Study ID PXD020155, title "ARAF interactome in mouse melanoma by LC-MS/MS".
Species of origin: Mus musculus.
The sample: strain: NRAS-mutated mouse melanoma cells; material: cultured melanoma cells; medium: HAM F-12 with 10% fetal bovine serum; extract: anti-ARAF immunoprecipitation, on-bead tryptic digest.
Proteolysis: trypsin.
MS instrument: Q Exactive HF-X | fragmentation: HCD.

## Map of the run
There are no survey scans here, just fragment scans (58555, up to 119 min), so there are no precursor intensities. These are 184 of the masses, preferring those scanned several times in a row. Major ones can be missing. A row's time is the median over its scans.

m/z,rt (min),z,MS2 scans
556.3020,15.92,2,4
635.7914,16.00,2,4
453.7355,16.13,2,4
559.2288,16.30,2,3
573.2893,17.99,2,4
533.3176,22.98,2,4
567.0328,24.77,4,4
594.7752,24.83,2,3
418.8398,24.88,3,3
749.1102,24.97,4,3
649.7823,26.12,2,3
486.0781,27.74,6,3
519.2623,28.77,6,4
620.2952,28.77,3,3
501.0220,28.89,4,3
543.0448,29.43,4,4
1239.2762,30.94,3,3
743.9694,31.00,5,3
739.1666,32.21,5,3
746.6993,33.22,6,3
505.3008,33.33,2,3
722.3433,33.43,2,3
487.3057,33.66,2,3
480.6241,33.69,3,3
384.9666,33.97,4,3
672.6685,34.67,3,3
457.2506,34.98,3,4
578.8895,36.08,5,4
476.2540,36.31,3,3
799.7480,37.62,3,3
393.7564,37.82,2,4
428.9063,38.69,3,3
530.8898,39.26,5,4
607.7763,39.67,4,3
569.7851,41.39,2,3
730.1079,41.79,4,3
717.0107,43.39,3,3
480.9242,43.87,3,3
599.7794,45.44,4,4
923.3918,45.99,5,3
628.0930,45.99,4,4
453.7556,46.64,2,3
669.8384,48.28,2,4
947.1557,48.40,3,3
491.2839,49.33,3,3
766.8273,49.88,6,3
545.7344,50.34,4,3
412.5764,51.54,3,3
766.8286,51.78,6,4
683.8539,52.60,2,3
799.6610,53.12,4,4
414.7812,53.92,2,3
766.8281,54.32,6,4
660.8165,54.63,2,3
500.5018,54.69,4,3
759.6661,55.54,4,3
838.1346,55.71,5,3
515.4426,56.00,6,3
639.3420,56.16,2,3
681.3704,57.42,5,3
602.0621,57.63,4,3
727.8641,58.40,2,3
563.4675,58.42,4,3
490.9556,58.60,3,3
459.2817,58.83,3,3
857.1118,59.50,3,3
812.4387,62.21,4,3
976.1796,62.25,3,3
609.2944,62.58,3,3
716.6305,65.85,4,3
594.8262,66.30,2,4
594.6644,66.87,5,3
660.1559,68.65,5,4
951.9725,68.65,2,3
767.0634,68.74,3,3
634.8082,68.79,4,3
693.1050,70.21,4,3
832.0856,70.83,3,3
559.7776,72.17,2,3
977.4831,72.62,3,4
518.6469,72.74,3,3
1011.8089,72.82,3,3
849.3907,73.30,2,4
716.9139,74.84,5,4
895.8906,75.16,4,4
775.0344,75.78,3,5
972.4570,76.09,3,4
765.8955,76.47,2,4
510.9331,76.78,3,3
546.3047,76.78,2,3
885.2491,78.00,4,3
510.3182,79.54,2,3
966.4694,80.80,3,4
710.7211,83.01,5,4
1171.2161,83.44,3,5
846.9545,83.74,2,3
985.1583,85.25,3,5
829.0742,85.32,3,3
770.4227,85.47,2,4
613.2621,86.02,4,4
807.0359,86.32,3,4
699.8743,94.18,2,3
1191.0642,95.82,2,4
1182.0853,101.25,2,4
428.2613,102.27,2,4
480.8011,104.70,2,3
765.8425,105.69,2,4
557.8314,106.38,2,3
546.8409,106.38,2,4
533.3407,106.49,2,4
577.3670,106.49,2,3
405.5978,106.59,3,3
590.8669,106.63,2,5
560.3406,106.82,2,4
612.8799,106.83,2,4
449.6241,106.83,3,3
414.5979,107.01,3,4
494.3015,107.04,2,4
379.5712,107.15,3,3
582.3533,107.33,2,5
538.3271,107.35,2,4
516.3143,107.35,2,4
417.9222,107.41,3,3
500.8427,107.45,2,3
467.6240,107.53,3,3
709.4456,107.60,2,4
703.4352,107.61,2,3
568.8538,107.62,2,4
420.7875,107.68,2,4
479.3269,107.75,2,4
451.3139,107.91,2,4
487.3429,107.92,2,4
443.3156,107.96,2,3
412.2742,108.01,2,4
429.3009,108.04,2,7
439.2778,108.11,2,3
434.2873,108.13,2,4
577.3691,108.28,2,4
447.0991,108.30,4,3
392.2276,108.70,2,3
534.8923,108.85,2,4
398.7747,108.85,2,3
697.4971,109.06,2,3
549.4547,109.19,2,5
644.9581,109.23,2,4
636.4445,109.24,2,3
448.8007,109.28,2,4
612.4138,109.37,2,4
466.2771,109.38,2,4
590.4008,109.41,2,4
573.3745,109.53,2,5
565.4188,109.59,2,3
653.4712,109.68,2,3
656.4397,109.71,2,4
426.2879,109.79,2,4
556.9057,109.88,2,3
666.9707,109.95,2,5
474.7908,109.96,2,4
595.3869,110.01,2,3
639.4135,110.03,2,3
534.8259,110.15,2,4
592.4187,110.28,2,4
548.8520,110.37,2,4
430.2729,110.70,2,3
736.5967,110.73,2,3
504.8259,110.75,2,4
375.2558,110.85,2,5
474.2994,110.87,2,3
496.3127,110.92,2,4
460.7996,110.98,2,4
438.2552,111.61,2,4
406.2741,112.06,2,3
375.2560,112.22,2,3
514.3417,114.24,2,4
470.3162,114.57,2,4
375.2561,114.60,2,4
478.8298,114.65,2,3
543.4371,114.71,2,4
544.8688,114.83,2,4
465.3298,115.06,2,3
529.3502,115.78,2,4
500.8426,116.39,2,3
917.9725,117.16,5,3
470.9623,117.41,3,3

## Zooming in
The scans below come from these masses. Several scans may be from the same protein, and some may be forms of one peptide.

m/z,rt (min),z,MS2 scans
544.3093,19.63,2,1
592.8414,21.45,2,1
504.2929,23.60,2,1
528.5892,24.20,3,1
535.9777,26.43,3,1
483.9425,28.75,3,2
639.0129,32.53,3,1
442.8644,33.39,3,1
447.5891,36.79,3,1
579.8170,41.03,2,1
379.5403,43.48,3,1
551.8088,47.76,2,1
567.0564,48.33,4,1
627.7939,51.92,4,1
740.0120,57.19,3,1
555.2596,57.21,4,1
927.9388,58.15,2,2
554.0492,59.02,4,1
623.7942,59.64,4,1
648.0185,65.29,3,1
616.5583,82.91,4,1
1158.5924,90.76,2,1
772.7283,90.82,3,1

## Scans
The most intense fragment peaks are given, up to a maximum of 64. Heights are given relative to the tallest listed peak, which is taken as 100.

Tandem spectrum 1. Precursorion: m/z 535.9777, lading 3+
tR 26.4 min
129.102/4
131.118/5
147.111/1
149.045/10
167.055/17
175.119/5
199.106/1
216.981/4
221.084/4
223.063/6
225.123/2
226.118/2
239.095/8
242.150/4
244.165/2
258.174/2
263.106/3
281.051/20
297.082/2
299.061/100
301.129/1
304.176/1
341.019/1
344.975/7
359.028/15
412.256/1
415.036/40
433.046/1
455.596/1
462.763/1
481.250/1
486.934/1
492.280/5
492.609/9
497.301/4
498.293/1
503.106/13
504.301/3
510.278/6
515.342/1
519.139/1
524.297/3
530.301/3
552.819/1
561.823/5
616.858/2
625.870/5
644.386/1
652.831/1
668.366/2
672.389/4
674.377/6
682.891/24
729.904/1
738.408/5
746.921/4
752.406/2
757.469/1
Peak labels:
* 175.119 = y1
* 515.342 = y4
* 258.174 = y4(2+)
* 644.386 = y5
* 757.469 = y6
* 497.301 = y8(2+)
* 561.823 = y9(2+)
* 625.870 = y10(2+)
* 682.891 = y11(2+)
* 455.596 = y11(3+)
* 746.921 = y12(2+)
* 242.150 = b2
* 552.819 = y9-H2O(2+)
* 674.377 = y11-NH3(2+)
* 738.408 = y12-NH3(2+)
* 225.123 = b2-NH3
* 530.301 = prec-NH3(3+)
What it could be: {"LQNKEHVIEALRR": "high, 99%"}
From: Large ribosomal subunit protein uL16 (Rpl10, Q6ZWV3) (or a close relative)

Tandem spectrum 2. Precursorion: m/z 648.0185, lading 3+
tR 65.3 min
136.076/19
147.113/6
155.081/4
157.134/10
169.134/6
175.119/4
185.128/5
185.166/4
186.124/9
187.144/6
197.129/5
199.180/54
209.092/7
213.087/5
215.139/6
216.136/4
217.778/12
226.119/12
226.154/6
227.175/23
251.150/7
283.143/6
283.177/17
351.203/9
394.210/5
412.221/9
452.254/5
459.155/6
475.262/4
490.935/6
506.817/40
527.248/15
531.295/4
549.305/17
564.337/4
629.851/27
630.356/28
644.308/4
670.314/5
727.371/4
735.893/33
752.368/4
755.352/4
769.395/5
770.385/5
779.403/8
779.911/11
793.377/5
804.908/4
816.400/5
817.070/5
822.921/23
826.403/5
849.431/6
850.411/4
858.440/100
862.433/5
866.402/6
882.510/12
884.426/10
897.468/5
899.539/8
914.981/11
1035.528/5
Peak labels:
* 175.119 = y1
* 899.539 = y8
* 506.817 = y9(2+)
* 564.337 = y10(2+)
* 629.851 = y11(2+)
* 735.893 = y13(2+)
* 779.403 = y14(2+)
* 822.921 = y15(2+)
* 858.440 = y16(2+)
* 914.981 = y17(2+)
* 227.175 = b2
* 882.510 = y8-NH3
* 727.371 = y13-NH3(2+)
* 849.431 = y16-H2O(2+)
* 199.180 = a2
* 157.134 = internal IA-CO
* 185.128 = internal IA
* 213.087 = internal PD
* 459.155 = internal PDMD
* 630.356 = y11(2+)+i
* 779.911 = y14(2+)+i
What it could be: {"IIASSPDMDLPTVSALRR": "high, 99%"}
From: Pyrroline-5-carboxylate reductase 2 (Pycr2, Q922Q4)

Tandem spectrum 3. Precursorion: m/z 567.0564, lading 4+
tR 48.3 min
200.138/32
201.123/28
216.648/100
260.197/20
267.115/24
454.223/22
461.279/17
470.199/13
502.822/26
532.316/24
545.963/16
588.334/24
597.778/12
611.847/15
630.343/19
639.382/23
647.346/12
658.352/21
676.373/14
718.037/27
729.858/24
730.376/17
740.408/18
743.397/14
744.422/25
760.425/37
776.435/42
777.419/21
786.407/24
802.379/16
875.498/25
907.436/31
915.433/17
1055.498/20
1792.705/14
Peak labels:
* 260.197 = y2
* 639.382 = y5
* 776.435 = y6
* 875.498 = y7
* 611.847 = y10(2+)
* 740.408 = y12(2+)
* 718.037 = y18(3+)
* 201.123 = b2
* 658.352 = b6
* 786.407 = b7
What it could be: {"LSTREAQEQAYLVHIEHLK": "high, 99%"}
From: Mutated in colorectal cancers (Mcc, E9PWI3)

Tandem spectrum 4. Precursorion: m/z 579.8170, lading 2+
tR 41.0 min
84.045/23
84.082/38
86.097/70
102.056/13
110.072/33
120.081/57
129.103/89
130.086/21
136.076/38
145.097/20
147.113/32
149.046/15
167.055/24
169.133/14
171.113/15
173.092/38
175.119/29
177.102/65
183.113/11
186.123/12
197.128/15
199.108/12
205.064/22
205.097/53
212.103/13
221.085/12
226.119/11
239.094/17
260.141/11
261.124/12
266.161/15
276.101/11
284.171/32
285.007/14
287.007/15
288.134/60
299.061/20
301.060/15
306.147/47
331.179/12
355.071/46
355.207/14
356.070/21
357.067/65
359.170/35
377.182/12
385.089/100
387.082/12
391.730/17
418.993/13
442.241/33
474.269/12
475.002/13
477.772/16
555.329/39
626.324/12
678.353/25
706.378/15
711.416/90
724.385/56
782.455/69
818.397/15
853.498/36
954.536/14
Peak labels:
* 147.113 = y1
* 284.171 = y2
* 355.207 = y3
* 442.241 = y4
* 555.329 = y5
* 711.416 = y7
* 782.455 = y8
* 391.730 = y8(2+)
* 853.498 = y9
* 954.536 = y10
* 477.772 = y10(2+)
* 205.097 = b2
* 306.147 = b3
* 377.182 = b4
* 129.103 = y1-H2O
* 130.086 = y1-NH3
* 266.161 = y2-H2O
* 288.134 = b3-H2O
* 359.170 = b4-H2O
* 177.102 = a2
* 145.097 = internal TA-CO
* 173.092 = internal TA
* 84.082 = imm(K-NH3)
* 86.097 = imm(L/I)
* 110.072 = imm(H)
* 120.081 = imm(F)
What it could be: {"GFTAAGVLSAHK": "high, 99%"}
From: Pyrroline-5-carboxylate reductase 2 (Pycr2, Q922Q4)

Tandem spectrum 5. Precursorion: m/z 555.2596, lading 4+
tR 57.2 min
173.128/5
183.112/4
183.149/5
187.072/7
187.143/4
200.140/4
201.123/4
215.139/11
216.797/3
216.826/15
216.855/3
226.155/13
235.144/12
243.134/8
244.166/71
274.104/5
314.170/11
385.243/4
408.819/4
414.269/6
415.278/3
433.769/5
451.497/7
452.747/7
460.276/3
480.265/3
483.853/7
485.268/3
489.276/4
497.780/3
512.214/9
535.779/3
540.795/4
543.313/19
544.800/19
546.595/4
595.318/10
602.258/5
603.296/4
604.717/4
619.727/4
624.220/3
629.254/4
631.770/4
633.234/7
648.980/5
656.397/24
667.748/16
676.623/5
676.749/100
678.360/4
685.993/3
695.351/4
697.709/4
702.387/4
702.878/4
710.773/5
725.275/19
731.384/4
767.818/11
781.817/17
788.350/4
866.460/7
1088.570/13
Peak labels:
* 244.166 = y2
* 414.269 = y4
* 543.313 = y5
* 656.397 = y6
* 385.243 = y7(2+)
* 433.769 = y8(2+)
* 648.980 = y19(3+)
* 274.104 = b3
* 788.350 = b8
* 676.749 = b14(2+)
* 725.275 = b15(2+)
* 781.817 = b16(2+)
* 226.155 = y2-H2O
* 667.748 = b14-H2O(2+)
* 187.072 = internal GE
* 200.140 = internal AK
* 215.139 = internal LE-CO
* 243.134 = internal LE
* 314.170 = internal LEA
What it could be: {"SGEAKEGEEAGPGDPLLEAVPK with a calcium ion in place of two protons (+37.947 Da); the site is not settled": "low, 40%"}
From: Hsp90 co-chaperone Cdc37 (Cdc37, Q61081), if the peptide is right

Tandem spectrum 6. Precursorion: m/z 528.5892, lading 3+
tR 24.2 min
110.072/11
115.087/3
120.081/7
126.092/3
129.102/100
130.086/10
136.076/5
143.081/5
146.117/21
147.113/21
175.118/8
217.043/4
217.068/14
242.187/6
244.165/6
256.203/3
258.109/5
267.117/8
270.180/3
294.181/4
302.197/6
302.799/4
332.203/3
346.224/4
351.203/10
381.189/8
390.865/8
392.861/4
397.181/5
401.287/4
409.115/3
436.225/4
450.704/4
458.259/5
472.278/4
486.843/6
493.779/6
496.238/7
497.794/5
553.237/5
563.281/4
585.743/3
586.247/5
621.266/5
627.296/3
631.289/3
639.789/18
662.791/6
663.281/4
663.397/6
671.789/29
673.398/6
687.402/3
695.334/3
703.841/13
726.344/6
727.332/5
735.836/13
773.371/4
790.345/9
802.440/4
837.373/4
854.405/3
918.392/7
Peak labels:
* 147.113 = y1
* 294.181 = y2
* 351.203 = y3
* 790.345 = y6
* 585.743 = y9(2+)
* 621.266 = y10(2+)
* 671.789 = y11(2+)
* 735.836 = y12(2+)
* 242.187 = b2
* 129.102 = y1-H2O
* 130.086 = y1-NH3
* 563.281 = y5-CH4SO
* 726.344 = y6-CH4SO
* 854.405 = y7-CH4SO
* 450.704 = y7-H2O(2+)
* 639.789 = y11-CH4SO(2+)
* 662.791 = y11-H2O(2+)
* 663.281 = y11-NH3(2+)
* 703.841 = y12-CH4SO(2+)
* 110.072 = imm(H)
* 120.081 = imm(F)
* 136.076 = imm(Y)
What it could be: {"IKTADHQYM(+15.99)EGFK": "high, 99%"}
From: Hsp90 co-chaperone Cdc37 (Cdc37, Q61081)

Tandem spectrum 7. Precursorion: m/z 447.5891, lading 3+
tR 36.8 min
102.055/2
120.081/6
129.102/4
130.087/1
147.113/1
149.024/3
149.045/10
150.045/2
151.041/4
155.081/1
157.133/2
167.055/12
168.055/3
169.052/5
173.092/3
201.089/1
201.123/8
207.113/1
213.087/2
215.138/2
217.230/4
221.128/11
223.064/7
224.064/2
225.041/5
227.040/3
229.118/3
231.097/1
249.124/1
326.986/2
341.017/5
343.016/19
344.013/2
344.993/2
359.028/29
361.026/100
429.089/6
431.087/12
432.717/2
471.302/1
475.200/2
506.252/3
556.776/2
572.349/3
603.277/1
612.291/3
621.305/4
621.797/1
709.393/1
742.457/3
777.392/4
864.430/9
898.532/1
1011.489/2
Peak labels:
* 147.113 = y1
* 471.302 = y4
* 572.349 = y5
* 742.457 = y7
* 898.532 = y9
* 201.089 = b2
* 129.102 = y1-H2O
* 130.087 = y1-NH3
* 173.092 = a2
* 102.055 = imm(E)
What it could be: {"AELEGVAVTAPRK": "fairly high, 90%"}
From: Coiled-coil domain-containing protein 9 (Ccdc9, Q8VC31)

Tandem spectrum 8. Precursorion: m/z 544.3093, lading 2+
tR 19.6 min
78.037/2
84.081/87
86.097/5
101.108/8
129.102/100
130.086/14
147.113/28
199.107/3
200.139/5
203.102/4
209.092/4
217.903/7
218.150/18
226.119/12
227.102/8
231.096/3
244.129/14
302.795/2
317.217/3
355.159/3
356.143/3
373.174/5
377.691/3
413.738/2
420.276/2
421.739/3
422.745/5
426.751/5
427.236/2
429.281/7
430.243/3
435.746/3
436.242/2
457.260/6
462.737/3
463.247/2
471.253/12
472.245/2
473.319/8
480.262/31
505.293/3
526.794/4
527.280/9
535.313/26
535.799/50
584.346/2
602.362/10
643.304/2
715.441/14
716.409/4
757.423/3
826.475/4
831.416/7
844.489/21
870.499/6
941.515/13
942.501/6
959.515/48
Peak labels:
* 147.113 = y1
* 218.150 = y2
* 317.217 = y3
* 473.319 = y4
* 602.362 = y5
* 715.441 = y6
* 844.489 = y7
* 422.745 = y7(2+)
* 959.515 = y8
* 480.262 = y8(2+)
* 244.129 = b2
* 373.174 = b3
* 471.253 = b8(2+)
* 129.102 = y1-H2O
* 130.086 = y1-NH3
* 200.139 = y2-H2O
* 584.346 = y5-H2O
* 826.475 = y7-H2O
* 226.119 = b2-H2O
* 227.102 = b2-NH3
* 355.159 = b3-H2O
* 356.143 = b3-NH3
* 377.691 = b6-NH3(2+)
* 101.108 = a1
* 535.799 = prec-NH3(2+)
* 84.081 = imm(K-NH3)
* 86.097 = imm(L/I)
What it could be: {"KDELERVAK": "high, 99%"}
From: Small ribosomal subunit protein uS7 (Rps5, P97461)

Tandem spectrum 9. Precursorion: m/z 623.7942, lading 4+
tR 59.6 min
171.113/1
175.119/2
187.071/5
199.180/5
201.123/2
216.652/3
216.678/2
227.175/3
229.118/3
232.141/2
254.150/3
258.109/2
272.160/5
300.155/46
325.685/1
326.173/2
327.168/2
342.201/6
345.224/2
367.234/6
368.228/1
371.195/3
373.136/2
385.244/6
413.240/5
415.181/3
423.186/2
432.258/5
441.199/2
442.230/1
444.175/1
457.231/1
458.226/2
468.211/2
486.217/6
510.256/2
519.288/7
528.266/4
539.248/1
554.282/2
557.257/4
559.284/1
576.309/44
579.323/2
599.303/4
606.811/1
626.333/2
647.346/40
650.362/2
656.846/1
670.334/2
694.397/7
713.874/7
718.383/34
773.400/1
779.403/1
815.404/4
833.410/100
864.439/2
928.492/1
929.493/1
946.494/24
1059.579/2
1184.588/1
Peak labels:
* 175.119 = y1
* 432.258 = y3
* 579.323 = y4
* 650.362 = y5
* 325.685 = y5(2+)
* 779.403 = y6
* 1184.588 = y9
* 656.846 = y10(2+)
What it could be: {"TADHQYMEGFKYELEAFKER": "fairly high, 90%"}
From: Hsp90 co-chaperone Cdc37 (Cdc37, Q61081)
Likely co-fragmented peptide: ADLIDAAGSSLGR, 2+, precursor 623.33. Ions: b2 187.071, y2 232.141, b3 300.155, y3 345.224, b4 413.240, y5 519.288, b5 528.266, y6 576.309, b6 599.303, y7 647.346, y8 718.383, y9 833.410, y10 946.494, y11 1059.579

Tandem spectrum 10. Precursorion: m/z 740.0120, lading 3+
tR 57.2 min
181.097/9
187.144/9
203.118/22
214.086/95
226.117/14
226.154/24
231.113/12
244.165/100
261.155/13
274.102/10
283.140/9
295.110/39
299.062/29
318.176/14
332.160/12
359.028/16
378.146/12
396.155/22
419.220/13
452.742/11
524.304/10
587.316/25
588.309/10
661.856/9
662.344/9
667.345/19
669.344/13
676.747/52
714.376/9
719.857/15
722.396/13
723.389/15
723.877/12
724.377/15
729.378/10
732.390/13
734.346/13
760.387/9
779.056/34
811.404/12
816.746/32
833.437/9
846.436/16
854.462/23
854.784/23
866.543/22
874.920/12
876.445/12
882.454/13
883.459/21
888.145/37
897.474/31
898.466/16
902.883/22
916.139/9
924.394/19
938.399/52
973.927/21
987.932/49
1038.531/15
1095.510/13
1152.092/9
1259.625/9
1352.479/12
Peak labels: nothing assigned
What it could be: unidentified

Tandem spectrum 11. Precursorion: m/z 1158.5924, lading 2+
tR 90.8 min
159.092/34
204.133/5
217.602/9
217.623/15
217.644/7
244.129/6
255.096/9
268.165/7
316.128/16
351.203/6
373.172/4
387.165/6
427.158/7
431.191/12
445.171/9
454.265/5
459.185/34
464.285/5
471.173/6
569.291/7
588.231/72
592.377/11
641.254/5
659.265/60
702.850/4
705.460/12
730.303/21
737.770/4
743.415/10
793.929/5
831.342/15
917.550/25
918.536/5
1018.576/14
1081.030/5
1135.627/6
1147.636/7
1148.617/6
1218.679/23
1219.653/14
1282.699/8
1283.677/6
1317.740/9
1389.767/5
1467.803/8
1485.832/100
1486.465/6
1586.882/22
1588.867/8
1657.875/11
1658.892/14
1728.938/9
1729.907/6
Peak labels:
* 204.133 = y2
* 351.203 = y3
* 464.285 = y4
* 592.377 = y5
* 705.460 = y6
* 917.550 = y8
* 1018.576 = y9
* 1147.636 = y10
* 1218.679 = y11
* 1317.740 = y12
* 1485.832 = y14
* 743.415 = y14(2+)
* 1586.882 = y15
* 793.929 = y15(2+)
* 1728.938 = y17
* 459.185 = b3
* 588.231 = b4
* 659.265 = b5
* 730.303 = b6
* 831.342 = b7
* 1467.803 = y14-H2O
* 255.096 = b2-H2O
* 641.254 = b5-H2O
* 431.191 = a3
* 244.129 = internal AAT
* 268.165 = internal PAV
* 316.128 = internal EW
* 373.172 = internal EAAT
* 387.165 = internal WEA
* 427.158 = internal EWE-H2O
* 445.171 = internal EWE
* 454.265 = internal PDIK
* 569.291 = internal PAVAET
* 159.092 = imm(W)
What it could be: {"(+42.01)-TEWEAATPAVAETPDIKLFGK": "high, 99%"}
From: Small ribosomal subunit protein uS7 (Rps5, P97461)

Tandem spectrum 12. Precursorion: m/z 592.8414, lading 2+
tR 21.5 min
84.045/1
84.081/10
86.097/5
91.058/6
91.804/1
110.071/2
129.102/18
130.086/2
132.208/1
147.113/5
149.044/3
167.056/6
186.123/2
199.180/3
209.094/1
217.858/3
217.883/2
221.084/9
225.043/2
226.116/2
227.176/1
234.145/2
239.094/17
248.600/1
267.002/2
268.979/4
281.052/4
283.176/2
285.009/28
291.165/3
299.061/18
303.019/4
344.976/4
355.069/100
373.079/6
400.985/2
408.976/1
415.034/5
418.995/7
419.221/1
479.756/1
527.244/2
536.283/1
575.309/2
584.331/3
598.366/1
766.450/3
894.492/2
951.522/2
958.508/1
Peak labels:
* 147.113 = y1
* 234.145 = y2
* 291.165 = y3
* 419.221 = y4
* 958.508 = y9
* 479.756 = y9(2+)
* 227.176 = b2
* 598.366 = b5
* 766.450 = b7
* 951.522 = b9
* 129.102 = y1-H2O
* 130.086 = y1-NH3
* 199.180 = a2
* 584.331 = prec-NH3(2+)
* 84.045 = imm(Q-NH3)
* 84.081 = imm(K-NH3)
* 86.097 = imm(L/I)
What it could be: {"LLTRNPAQGSK": "fairly high, 90%"}
From: Pyrroline-5-carboxylate reductase 2 (Pycr2, Q922Q4)

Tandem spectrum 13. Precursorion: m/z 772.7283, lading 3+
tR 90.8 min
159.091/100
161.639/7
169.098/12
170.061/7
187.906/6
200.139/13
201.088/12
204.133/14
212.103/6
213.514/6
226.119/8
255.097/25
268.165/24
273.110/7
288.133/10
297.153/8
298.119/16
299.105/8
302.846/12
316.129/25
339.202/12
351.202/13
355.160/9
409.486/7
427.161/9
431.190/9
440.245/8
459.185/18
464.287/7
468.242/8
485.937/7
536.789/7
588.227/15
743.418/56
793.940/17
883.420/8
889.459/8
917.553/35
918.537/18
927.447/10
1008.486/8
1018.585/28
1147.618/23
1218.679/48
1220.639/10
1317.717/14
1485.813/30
Same neutral mass as scan 11, at another charge and at about the same time. Shared peaks include that scan's y8, y9, y10, y11, y12, y14, y14(2+) and y15(2+).
Peak labels:
* 204.133 = y2
* 351.202 = y3
* 464.287 = y4
* 917.553 = y8
* 1018.585 = y9
* 1147.618 = y10
* 1218.679 = y11
* 1317.717 = y12
* 1485.813 = y14
* 743.418 = y14(2+)
* 793.940 = y15(2+)
* 273.110 = b2
* 459.185 = b3
* 588.227 = b4
* 255.097 = b2-H2O
* 431.190 = a3
* 169.098 = internal PA
* 201.088 = internal EA
* 268.165 = internal PAV
* 288.133 = internal EW-CO
* 298.119 = internal EW-H2O
* 316.129 = internal EW
* 339.202 = internal PAVA
* 468.242 = internal PAVAE
* 159.091 = imm(W)
What it could be: {"(+42.01)-TEWEAATPAVAETPDIKLFGK": "high, 99%"}
From: Small ribosomal subunit protein uS7 (Rps5, P97461)

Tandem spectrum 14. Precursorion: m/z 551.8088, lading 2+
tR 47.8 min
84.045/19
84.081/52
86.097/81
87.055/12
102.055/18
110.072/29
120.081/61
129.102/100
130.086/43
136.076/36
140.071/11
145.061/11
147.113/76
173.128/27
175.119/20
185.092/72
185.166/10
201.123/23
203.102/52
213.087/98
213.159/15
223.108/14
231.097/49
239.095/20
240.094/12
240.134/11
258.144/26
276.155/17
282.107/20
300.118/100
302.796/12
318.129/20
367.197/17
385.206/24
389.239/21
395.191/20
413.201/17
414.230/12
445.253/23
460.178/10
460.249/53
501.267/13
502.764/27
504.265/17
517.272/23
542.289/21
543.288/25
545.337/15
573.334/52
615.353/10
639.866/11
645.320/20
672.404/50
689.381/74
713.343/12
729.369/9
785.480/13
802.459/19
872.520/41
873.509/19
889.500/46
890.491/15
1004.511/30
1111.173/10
Peak labels:
* 175.119 = y1
* 460.249 = y4
* 573.334 = y5
* 672.404 = y6
* 785.480 = y7
* 872.520 = y8
* 231.097 = b2
* 318.129 = b3
* 213.087 = b2-H2O
* 300.118 = b3-H2O
* 413.201 = b4-H2O
* 203.102 = a2
* 543.288 = prec-NH3(2+)
* 84.045 = imm(E-H2O)
* 86.097 = imm(L/I)
* 102.055 = imm(E)
What it could be: {"TESLVIPSTR": "high, 99%"}
From: Phosphofurin acidic cluster sorting protein 2 (Pacs2, Q3V3Q7)

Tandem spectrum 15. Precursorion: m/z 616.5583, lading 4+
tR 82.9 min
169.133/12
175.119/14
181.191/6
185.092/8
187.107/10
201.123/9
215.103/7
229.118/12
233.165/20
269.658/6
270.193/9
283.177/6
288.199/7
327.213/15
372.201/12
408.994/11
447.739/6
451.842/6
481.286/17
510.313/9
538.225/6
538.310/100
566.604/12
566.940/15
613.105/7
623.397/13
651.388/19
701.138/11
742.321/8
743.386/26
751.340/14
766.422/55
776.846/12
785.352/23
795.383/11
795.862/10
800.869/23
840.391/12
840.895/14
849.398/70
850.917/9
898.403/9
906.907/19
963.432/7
Peak labels:
* 743.386 = y6
* 372.201 = y6(2+)
* 751.340 = y12(2+)
* 800.869 = y13(2+)
* 849.398 = y14(2+)
* 906.907 = y15(2+)
* 270.193 = b2
* 327.213 = b3
* 481.286 = b5
* 538.310 = b6
* 269.658 = b6(2+)
* 651.388 = b7
* 766.422 = b8
* 742.321 = y12-H2O(2+)
* 840.391 = y14-H2O(2+)
* 840.895 = y14-NH3(2+)
* 898.403 = y15-NH3(2+)
* 795.862 = b15-NH3(2+)
* 510.313 = a6
* 623.397 = a7
* 201.123 = internal SL
* 229.118 = internal LD
What it could be: {"RLGPGGLDPVEVYESLPEELQK with a calcium ion in place of two protons (+37.947 Da) (unlocalised)": "low, 40%"}
From: Hsp90 co-chaperone Cdc37 (Cdc37, Q61081), if the peptide is right

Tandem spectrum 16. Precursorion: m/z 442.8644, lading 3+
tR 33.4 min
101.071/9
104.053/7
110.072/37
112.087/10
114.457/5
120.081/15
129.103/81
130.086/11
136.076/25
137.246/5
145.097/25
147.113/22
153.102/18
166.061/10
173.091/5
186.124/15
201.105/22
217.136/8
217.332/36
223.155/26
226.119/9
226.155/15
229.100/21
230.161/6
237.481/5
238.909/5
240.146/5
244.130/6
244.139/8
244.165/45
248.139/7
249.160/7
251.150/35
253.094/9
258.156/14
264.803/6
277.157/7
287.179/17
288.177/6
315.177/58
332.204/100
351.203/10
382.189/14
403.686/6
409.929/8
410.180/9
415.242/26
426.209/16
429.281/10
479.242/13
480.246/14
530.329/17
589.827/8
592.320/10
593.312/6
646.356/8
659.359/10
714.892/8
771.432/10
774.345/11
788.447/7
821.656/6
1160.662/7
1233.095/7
Peak labels:
* 147.113 = y1
* 351.203 = y3
* 480.246 = y4
* 774.345 = y6
* 173.091 = b2
* 129.103 = y1-H2O
* 130.086 = y1-NH3
* 277.157 = y2-NH3
* 145.097 = a2
* 101.071 = imm(Q)
* 104.053 = imm(M)
* 110.072 = imm(H)
* 120.081 = imm(F)
* 136.076 = imm(Y)
What it could be: {"TADHQYMEGFK": "high, 99%"}
From: Hsp90 co-chaperone Cdc37 (Cdc37, Q61081)

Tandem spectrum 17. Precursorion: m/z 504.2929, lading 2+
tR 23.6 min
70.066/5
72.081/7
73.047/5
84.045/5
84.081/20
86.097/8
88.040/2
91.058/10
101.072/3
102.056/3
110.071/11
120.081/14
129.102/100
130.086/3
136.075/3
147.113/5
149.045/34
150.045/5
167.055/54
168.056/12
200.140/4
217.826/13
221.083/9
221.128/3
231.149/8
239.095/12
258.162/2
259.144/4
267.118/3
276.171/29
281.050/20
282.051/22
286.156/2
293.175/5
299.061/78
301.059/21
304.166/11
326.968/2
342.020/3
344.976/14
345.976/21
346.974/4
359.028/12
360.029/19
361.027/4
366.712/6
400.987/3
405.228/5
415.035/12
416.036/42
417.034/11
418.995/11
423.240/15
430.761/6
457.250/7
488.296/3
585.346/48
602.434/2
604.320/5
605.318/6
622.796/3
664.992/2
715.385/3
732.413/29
Peak labels:
* 147.113 = y1
* 488.296 = y4
* 585.346 = y5
* 293.175 = y5(2+)
* 732.413 = y6
* 366.712 = y6(2+)
* 430.761 = y7(2+)
* 276.171 = b2
* 423.240 = b3
* 129.102 = y1-H2O
* 130.086 = y1-NH3
* 715.385 = y6-NH3
* 258.162 = b2-H2O
* 259.144 = b2-NH3
* 405.228 = b3-H2O
* 70.066 = imm(P)
* 84.045 = imm(Q-NH3)
* 84.081 = imm(K-NH3)
* 101.072 = imm(Q)
* 120.081 = imm(F)
What it could be: {"FKFPGRQK": "high, 98%"}
From: Large ribosomal subunit protein uL16 (Rpl10, Q6ZWV3) (or a close relative)

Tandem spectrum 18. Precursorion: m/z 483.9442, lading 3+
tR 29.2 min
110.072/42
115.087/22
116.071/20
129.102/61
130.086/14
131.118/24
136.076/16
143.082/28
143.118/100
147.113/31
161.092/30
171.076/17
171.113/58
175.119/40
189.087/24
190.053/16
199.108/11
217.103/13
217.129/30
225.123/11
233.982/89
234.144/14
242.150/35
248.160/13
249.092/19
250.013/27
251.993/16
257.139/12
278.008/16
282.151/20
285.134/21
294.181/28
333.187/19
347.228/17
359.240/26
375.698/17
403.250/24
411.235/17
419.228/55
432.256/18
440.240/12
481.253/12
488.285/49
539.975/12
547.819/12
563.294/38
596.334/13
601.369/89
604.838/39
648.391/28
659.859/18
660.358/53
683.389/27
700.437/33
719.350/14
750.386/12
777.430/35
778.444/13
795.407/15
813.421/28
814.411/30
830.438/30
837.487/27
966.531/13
Against scan 1, this peptide measures about 156.10 Da lighter. Recurring here: scan 1's b2 and y1. Shifted by that mass, divided by the ion's charge: scan 1's y4 to 359.240 (y3 here), y5 to 488.285 (y4 here), y6 to 601.369 (y5 here), y10(2+) to 547.819 (y9(2+) here), y11(2+) to 604.838 (y10(2+) here).
Peak labels:
* 175.119 = y1
* 359.240 = y3
* 488.285 = y4
* 601.369 = y5
* 700.437 = y6
* 837.487 = y7
* 966.531 = y8
* 547.819 = y9(2+)
* 604.838 = y10(2+)
* 242.150 = b2
* 750.386 = b6
* 375.698 = b6(2+)
* 596.334 = y10-NH3(2+)
* 659.859 = y11-H2O(2+)
* 660.358 = y11-NH3(2+)
* 225.123 = b2-NH3
* 110.072 = imm(H)
What it could be: {"LQNKEHVIEALR": "high, 99%"}
From: Large ribosomal subunit protein uL16 (Rpl10, Q6ZWV3) (or a close relative)

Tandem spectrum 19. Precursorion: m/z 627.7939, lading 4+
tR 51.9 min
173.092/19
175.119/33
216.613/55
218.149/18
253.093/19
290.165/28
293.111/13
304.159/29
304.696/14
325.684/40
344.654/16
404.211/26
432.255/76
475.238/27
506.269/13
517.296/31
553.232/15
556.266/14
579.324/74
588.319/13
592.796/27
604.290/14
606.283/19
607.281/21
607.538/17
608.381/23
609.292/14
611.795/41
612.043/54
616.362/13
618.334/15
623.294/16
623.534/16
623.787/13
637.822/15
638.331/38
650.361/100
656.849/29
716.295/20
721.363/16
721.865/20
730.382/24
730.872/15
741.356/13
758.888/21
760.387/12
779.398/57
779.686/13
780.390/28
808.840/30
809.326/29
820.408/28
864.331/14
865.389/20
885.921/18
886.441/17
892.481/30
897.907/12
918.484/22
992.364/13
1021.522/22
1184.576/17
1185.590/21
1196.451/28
Relative to scan 9, the neutral mass is about 16.00 Da heavier. Recurring here: scan 9's y1, y3, y4, y5, y5(2+), y6, y9 and y10(2+).
Peak labels:
* 175.119 = y1
* 304.159 = y2
* 432.255 = y3
* 579.324 = y4
* 290.165 = y4(2+)
* 650.361 = y5
* 325.684 = y5(2+)
* 779.398 = y6
* 892.481 = y7
* 1021.522 = y8
* 1184.576 = y9
* 592.796 = y9(2+)
* 656.849 = y10(2+)
* 730.382 = y11(2+)
* 758.888 = y12(2+)
* 506.269 = y12(3+)
* 173.092 = b2
* 553.232 = b5
* 716.295 = b6
* 992.364 = b8
* 1196.451 = b10
* 808.840 = b13(2+)
* 865.389 = b14(2+)
* 721.865 = y11-NH3(2+)
* 611.795 = prec-CH4SO(4+)
* 623.294 = prec-H2O(4+)
* 623.534 = prec-NH3(4+)
* 253.093 = internal DH
* 293.111 = internal YE
* 612.043 = prec-CH4SO(4+)+i
* 623.787 = prec-NH3(4+)+i
What it could be: {"TADHQYM(+15.99)EGFKYELEAFKER": "high, 99%"}
From: Hsp90 co-chaperone Cdc37 (Cdc37, Q61081)

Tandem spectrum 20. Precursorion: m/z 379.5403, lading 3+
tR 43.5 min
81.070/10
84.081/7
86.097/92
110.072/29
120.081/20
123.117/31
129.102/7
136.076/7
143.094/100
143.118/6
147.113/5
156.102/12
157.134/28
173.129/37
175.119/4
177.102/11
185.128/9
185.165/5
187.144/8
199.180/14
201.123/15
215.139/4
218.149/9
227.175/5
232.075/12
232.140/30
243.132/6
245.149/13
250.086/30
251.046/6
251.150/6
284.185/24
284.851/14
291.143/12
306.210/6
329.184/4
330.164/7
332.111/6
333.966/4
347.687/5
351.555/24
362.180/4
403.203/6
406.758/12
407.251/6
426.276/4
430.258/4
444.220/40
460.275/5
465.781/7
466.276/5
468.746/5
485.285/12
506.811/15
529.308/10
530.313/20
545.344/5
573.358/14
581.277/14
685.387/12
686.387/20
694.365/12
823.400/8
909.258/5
Peak labels:
* 175.119 = y1
* 232.140 = y2
* 444.220 = y4
* 581.277 = y5
* 291.143 = y5(2+)
* 694.365 = y6
* 347.687 = y6(2+)
* 823.400 = y7
* 468.746 = y8(2+)
* 201.123 = b2
* 403.203 = y7-H2O(2+)
* 173.129 = a2
* 330.164 = internal SIE
* 86.097 = imm(L/I)
* 110.072 = imm(H)
What it could be: {"LSIELHPDGR": "high, 99%"}
From: Transcription initiation factor TFIID subunit 7 (Taf7, Q9R1C0)

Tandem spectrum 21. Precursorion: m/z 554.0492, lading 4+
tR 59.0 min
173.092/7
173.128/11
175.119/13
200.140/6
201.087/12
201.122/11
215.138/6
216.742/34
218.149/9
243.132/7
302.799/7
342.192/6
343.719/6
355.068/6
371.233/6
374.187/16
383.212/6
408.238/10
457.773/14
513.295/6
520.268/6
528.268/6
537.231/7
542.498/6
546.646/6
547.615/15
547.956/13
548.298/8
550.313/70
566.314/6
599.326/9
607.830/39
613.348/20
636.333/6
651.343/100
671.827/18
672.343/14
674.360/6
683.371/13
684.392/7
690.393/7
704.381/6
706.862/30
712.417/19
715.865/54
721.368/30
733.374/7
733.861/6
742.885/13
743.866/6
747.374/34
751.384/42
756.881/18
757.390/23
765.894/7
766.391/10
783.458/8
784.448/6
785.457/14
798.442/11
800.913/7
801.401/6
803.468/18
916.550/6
Peak labels:
* 175.119 = y1
* 343.719 = y5(2+)
* 408.238 = y6(2+)
* 457.773 = y7(2+)
* 550.313 = y9(2+)
* 607.830 = y10(2+)
* 651.343 = y11(2+)
* 715.865 = y12(2+)
* 751.384 = y13(2+)
* 800.913 = y14(2+)
* 371.233 = b3
* 613.348 = b5
* 712.417 = b6
* 783.458 = b7
* 798.442 = y6-NH3
* 513.295 = y8-NH3(2+)
* 706.862 = y12-H2O(2+)
* 173.092 = internal AE-CO
* 201.087 = internal AE
* 215.138 = internal EL-CO
* 243.132 = internal EL
What it could be: {"LKELEVAESDGQVELERLR": "high, 99%"}
From: Hsp90 co-chaperone Cdc37 (Cdc37, Q61081)

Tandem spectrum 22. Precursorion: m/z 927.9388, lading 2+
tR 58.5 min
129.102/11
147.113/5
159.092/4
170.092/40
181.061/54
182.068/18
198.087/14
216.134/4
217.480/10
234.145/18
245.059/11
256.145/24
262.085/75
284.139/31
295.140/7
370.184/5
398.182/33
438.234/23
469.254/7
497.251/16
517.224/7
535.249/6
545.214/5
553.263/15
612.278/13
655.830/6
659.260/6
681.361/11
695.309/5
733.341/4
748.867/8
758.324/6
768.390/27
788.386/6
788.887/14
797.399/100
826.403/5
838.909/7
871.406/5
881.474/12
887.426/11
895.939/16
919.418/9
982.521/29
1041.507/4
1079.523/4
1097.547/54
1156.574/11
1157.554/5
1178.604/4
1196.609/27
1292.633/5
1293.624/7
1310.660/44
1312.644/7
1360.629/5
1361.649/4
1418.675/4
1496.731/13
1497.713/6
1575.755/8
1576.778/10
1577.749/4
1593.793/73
Peak labels:
* 147.113 = y1
* 234.145 = y2
* 438.234 = y4
* 553.263 = y5
* 681.361 = y6
* 768.390 = y7
* 881.474 = y8
* 982.521 = y9
* 1097.547 = y10
* 1196.609 = y11
* 1310.660 = y12
* 655.830 = y12(2+)
* 1496.731 = y13
* 748.867 = y13(2+)
* 1593.793 = y14
* 797.399 = y14(2+)
* 262.085 = b2
* 545.214 = b4
* 659.260 = b5
* 758.324 = b6
* 129.102 = y1-H2O
* 216.134 = y2-H2O
* 535.249 = y5-H2O
* 1178.604 = y11-H2O
* 1292.633 = y12-H2O
* 1293.624 = y12-NH3
* 1576.778 = y14-NH3
* 788.386 = y14-H2O(2+)
* 788.887 = y14-NH3(2+)
* 198.087 = b2-CH4SO
* 245.059 = b2-NH3
* 295.140 = b3-CH4SO
* 517.224 = a4
* 895.939 = prec-CH4SO(2+)
* 919.418 = prec-NH3(2+)
* 256.145 = internal PW-CO
* 284.139 = internal PW
* 398.182 = internal PWN
* 497.251 = internal PWNV
* 612.278 = internal PWNVD
* 159.092 = imm(W)
What it could be: {"NM(+15.99)PWNVDTLSKDGFSK": "high, 99%"}
From: Hsp90 co-chaperone Cdc37 (Cdc37, Q61081)

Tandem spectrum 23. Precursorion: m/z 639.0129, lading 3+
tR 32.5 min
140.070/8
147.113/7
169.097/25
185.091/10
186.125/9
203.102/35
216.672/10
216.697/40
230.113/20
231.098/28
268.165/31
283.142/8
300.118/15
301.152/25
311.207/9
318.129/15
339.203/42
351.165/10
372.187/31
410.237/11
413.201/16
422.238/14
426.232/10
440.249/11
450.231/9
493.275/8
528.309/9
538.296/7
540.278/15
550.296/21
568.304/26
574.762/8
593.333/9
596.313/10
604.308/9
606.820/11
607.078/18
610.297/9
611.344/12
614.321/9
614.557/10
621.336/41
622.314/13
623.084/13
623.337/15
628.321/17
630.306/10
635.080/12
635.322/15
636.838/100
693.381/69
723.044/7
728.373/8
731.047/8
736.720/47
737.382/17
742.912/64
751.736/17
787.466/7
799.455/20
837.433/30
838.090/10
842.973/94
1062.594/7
Peak labels:
* 636.838 = y12(2+)
* 693.381 = y13(2+)
* 742.912 = y14(2+)
* 799.455 = y15(2+)
* 842.973 = y16(2+)
* 231.098 = b2
* 318.129 = b3
* 628.321 = y12-NH3(2+)
* 300.118 = b3-H2O
* 413.201 = b4-H2O
* 203.102 = a2
What it could be: {"TESLVIPSTRSESKPAGR": "fairly high, 90%"}
From: Phosphofurin acidic cluster sorting protein 2 (Pacs2, Q3V3Q7)

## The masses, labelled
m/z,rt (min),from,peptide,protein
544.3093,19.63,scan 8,KDELERVAK,Rps5
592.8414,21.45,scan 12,LLTRNPAQGSK,Pycr2
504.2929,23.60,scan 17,FKFPGRQK,Rpl10 (or a close relative)
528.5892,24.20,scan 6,IKTADHQYM(+15.99)EGFK,Cdc37
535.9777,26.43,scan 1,LQNKEHVIEALRR,Rpl10 (or a close relative)
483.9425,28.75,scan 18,LQNKEHVIEALR,Rpl10 (or a close relative)
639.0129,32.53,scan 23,TESLVIPSTRSESKPAGR,Pacs2
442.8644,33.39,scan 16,TADHQYMEGFK,Cdc37
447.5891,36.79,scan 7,AELEGVAVTAPRK,Ccdc9
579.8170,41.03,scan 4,GFTAAGVLSAHK,Pycr2
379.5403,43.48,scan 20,LSIELHPDGR,Taf7
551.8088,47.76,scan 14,TESLVIPSTR,Pacs2
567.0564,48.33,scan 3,LSTREAQEQAYLVHIEHLK,Mcc
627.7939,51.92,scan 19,TADHQYM(+15.99)EGFKYELEAFKER,Cdc37
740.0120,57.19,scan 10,no label,-
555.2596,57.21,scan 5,"SGEAKEGEEAGPGDPLLEAVPK plus a calcium ion in place of two protons (+37.947 Da), site not determined (only a guess)","Cdc37, if the peptide is right"
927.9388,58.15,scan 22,NM(+15.99)PWNVDTLSKDGFSK,Cdc37
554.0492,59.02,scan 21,LKELEVAESDGQVELERLR,Cdc37
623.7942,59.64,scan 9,TADHQYMEGFKYELEAFKER,Cdc37
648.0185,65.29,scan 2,IIASSPDMDLPTVSALRR,Pycr2
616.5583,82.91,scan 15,RLGPGGLDPVEVYESLPEELQK with a calcium ion in place of two protons (+37.947 Da); the site is not settled (only a guess),"Cdc37, if the peptide is right"
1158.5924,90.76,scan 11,(+42.01)-TEWEAATPAVAETPDIKLFGK,Rps5
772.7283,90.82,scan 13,(+42.01)-TEWEAATPAVAETPDIKLFGK,Rps5

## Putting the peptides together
- Scans 1, 17 and 18: 3 peptides of Large ribosomal subunit protein uL16 (Rpl10, Q6ZWV3). These scans cover residues 142-154 and 157-164 of its 214 residues. Each could also come from a close relative.
- Scans 2, 4 and 12: 3 peptides of Pyrroline-5-carboxylate reductase 2 (Pycr2, Q922Q4). These scans cover residues 18-47 and 308-318 of its 320 residues.
- Scans 6, 9, 16, 19, 21 and 22: 5 peptides of Hsp90 co-chaperone Cdc37 (Cdc37, Q61081). These scans cover residues 68-86, 112-127 and 242-263 of its 379 residues. Scans 5 and 15 may belong here too.
- Scans 8, 11 and 13: 2 peptides of Small ribosomal subunit protein uS7 (Rps5, P97461). These scans cover residues 2-22 and 193-201 of its 204 residues.
- Scans 14 and 23: 2 peptides of Phosphofurin acidic cluster sorting protein 2 (Pacs2, Q3V3Q7). These scans cover residues 385-402 of its 862 residues.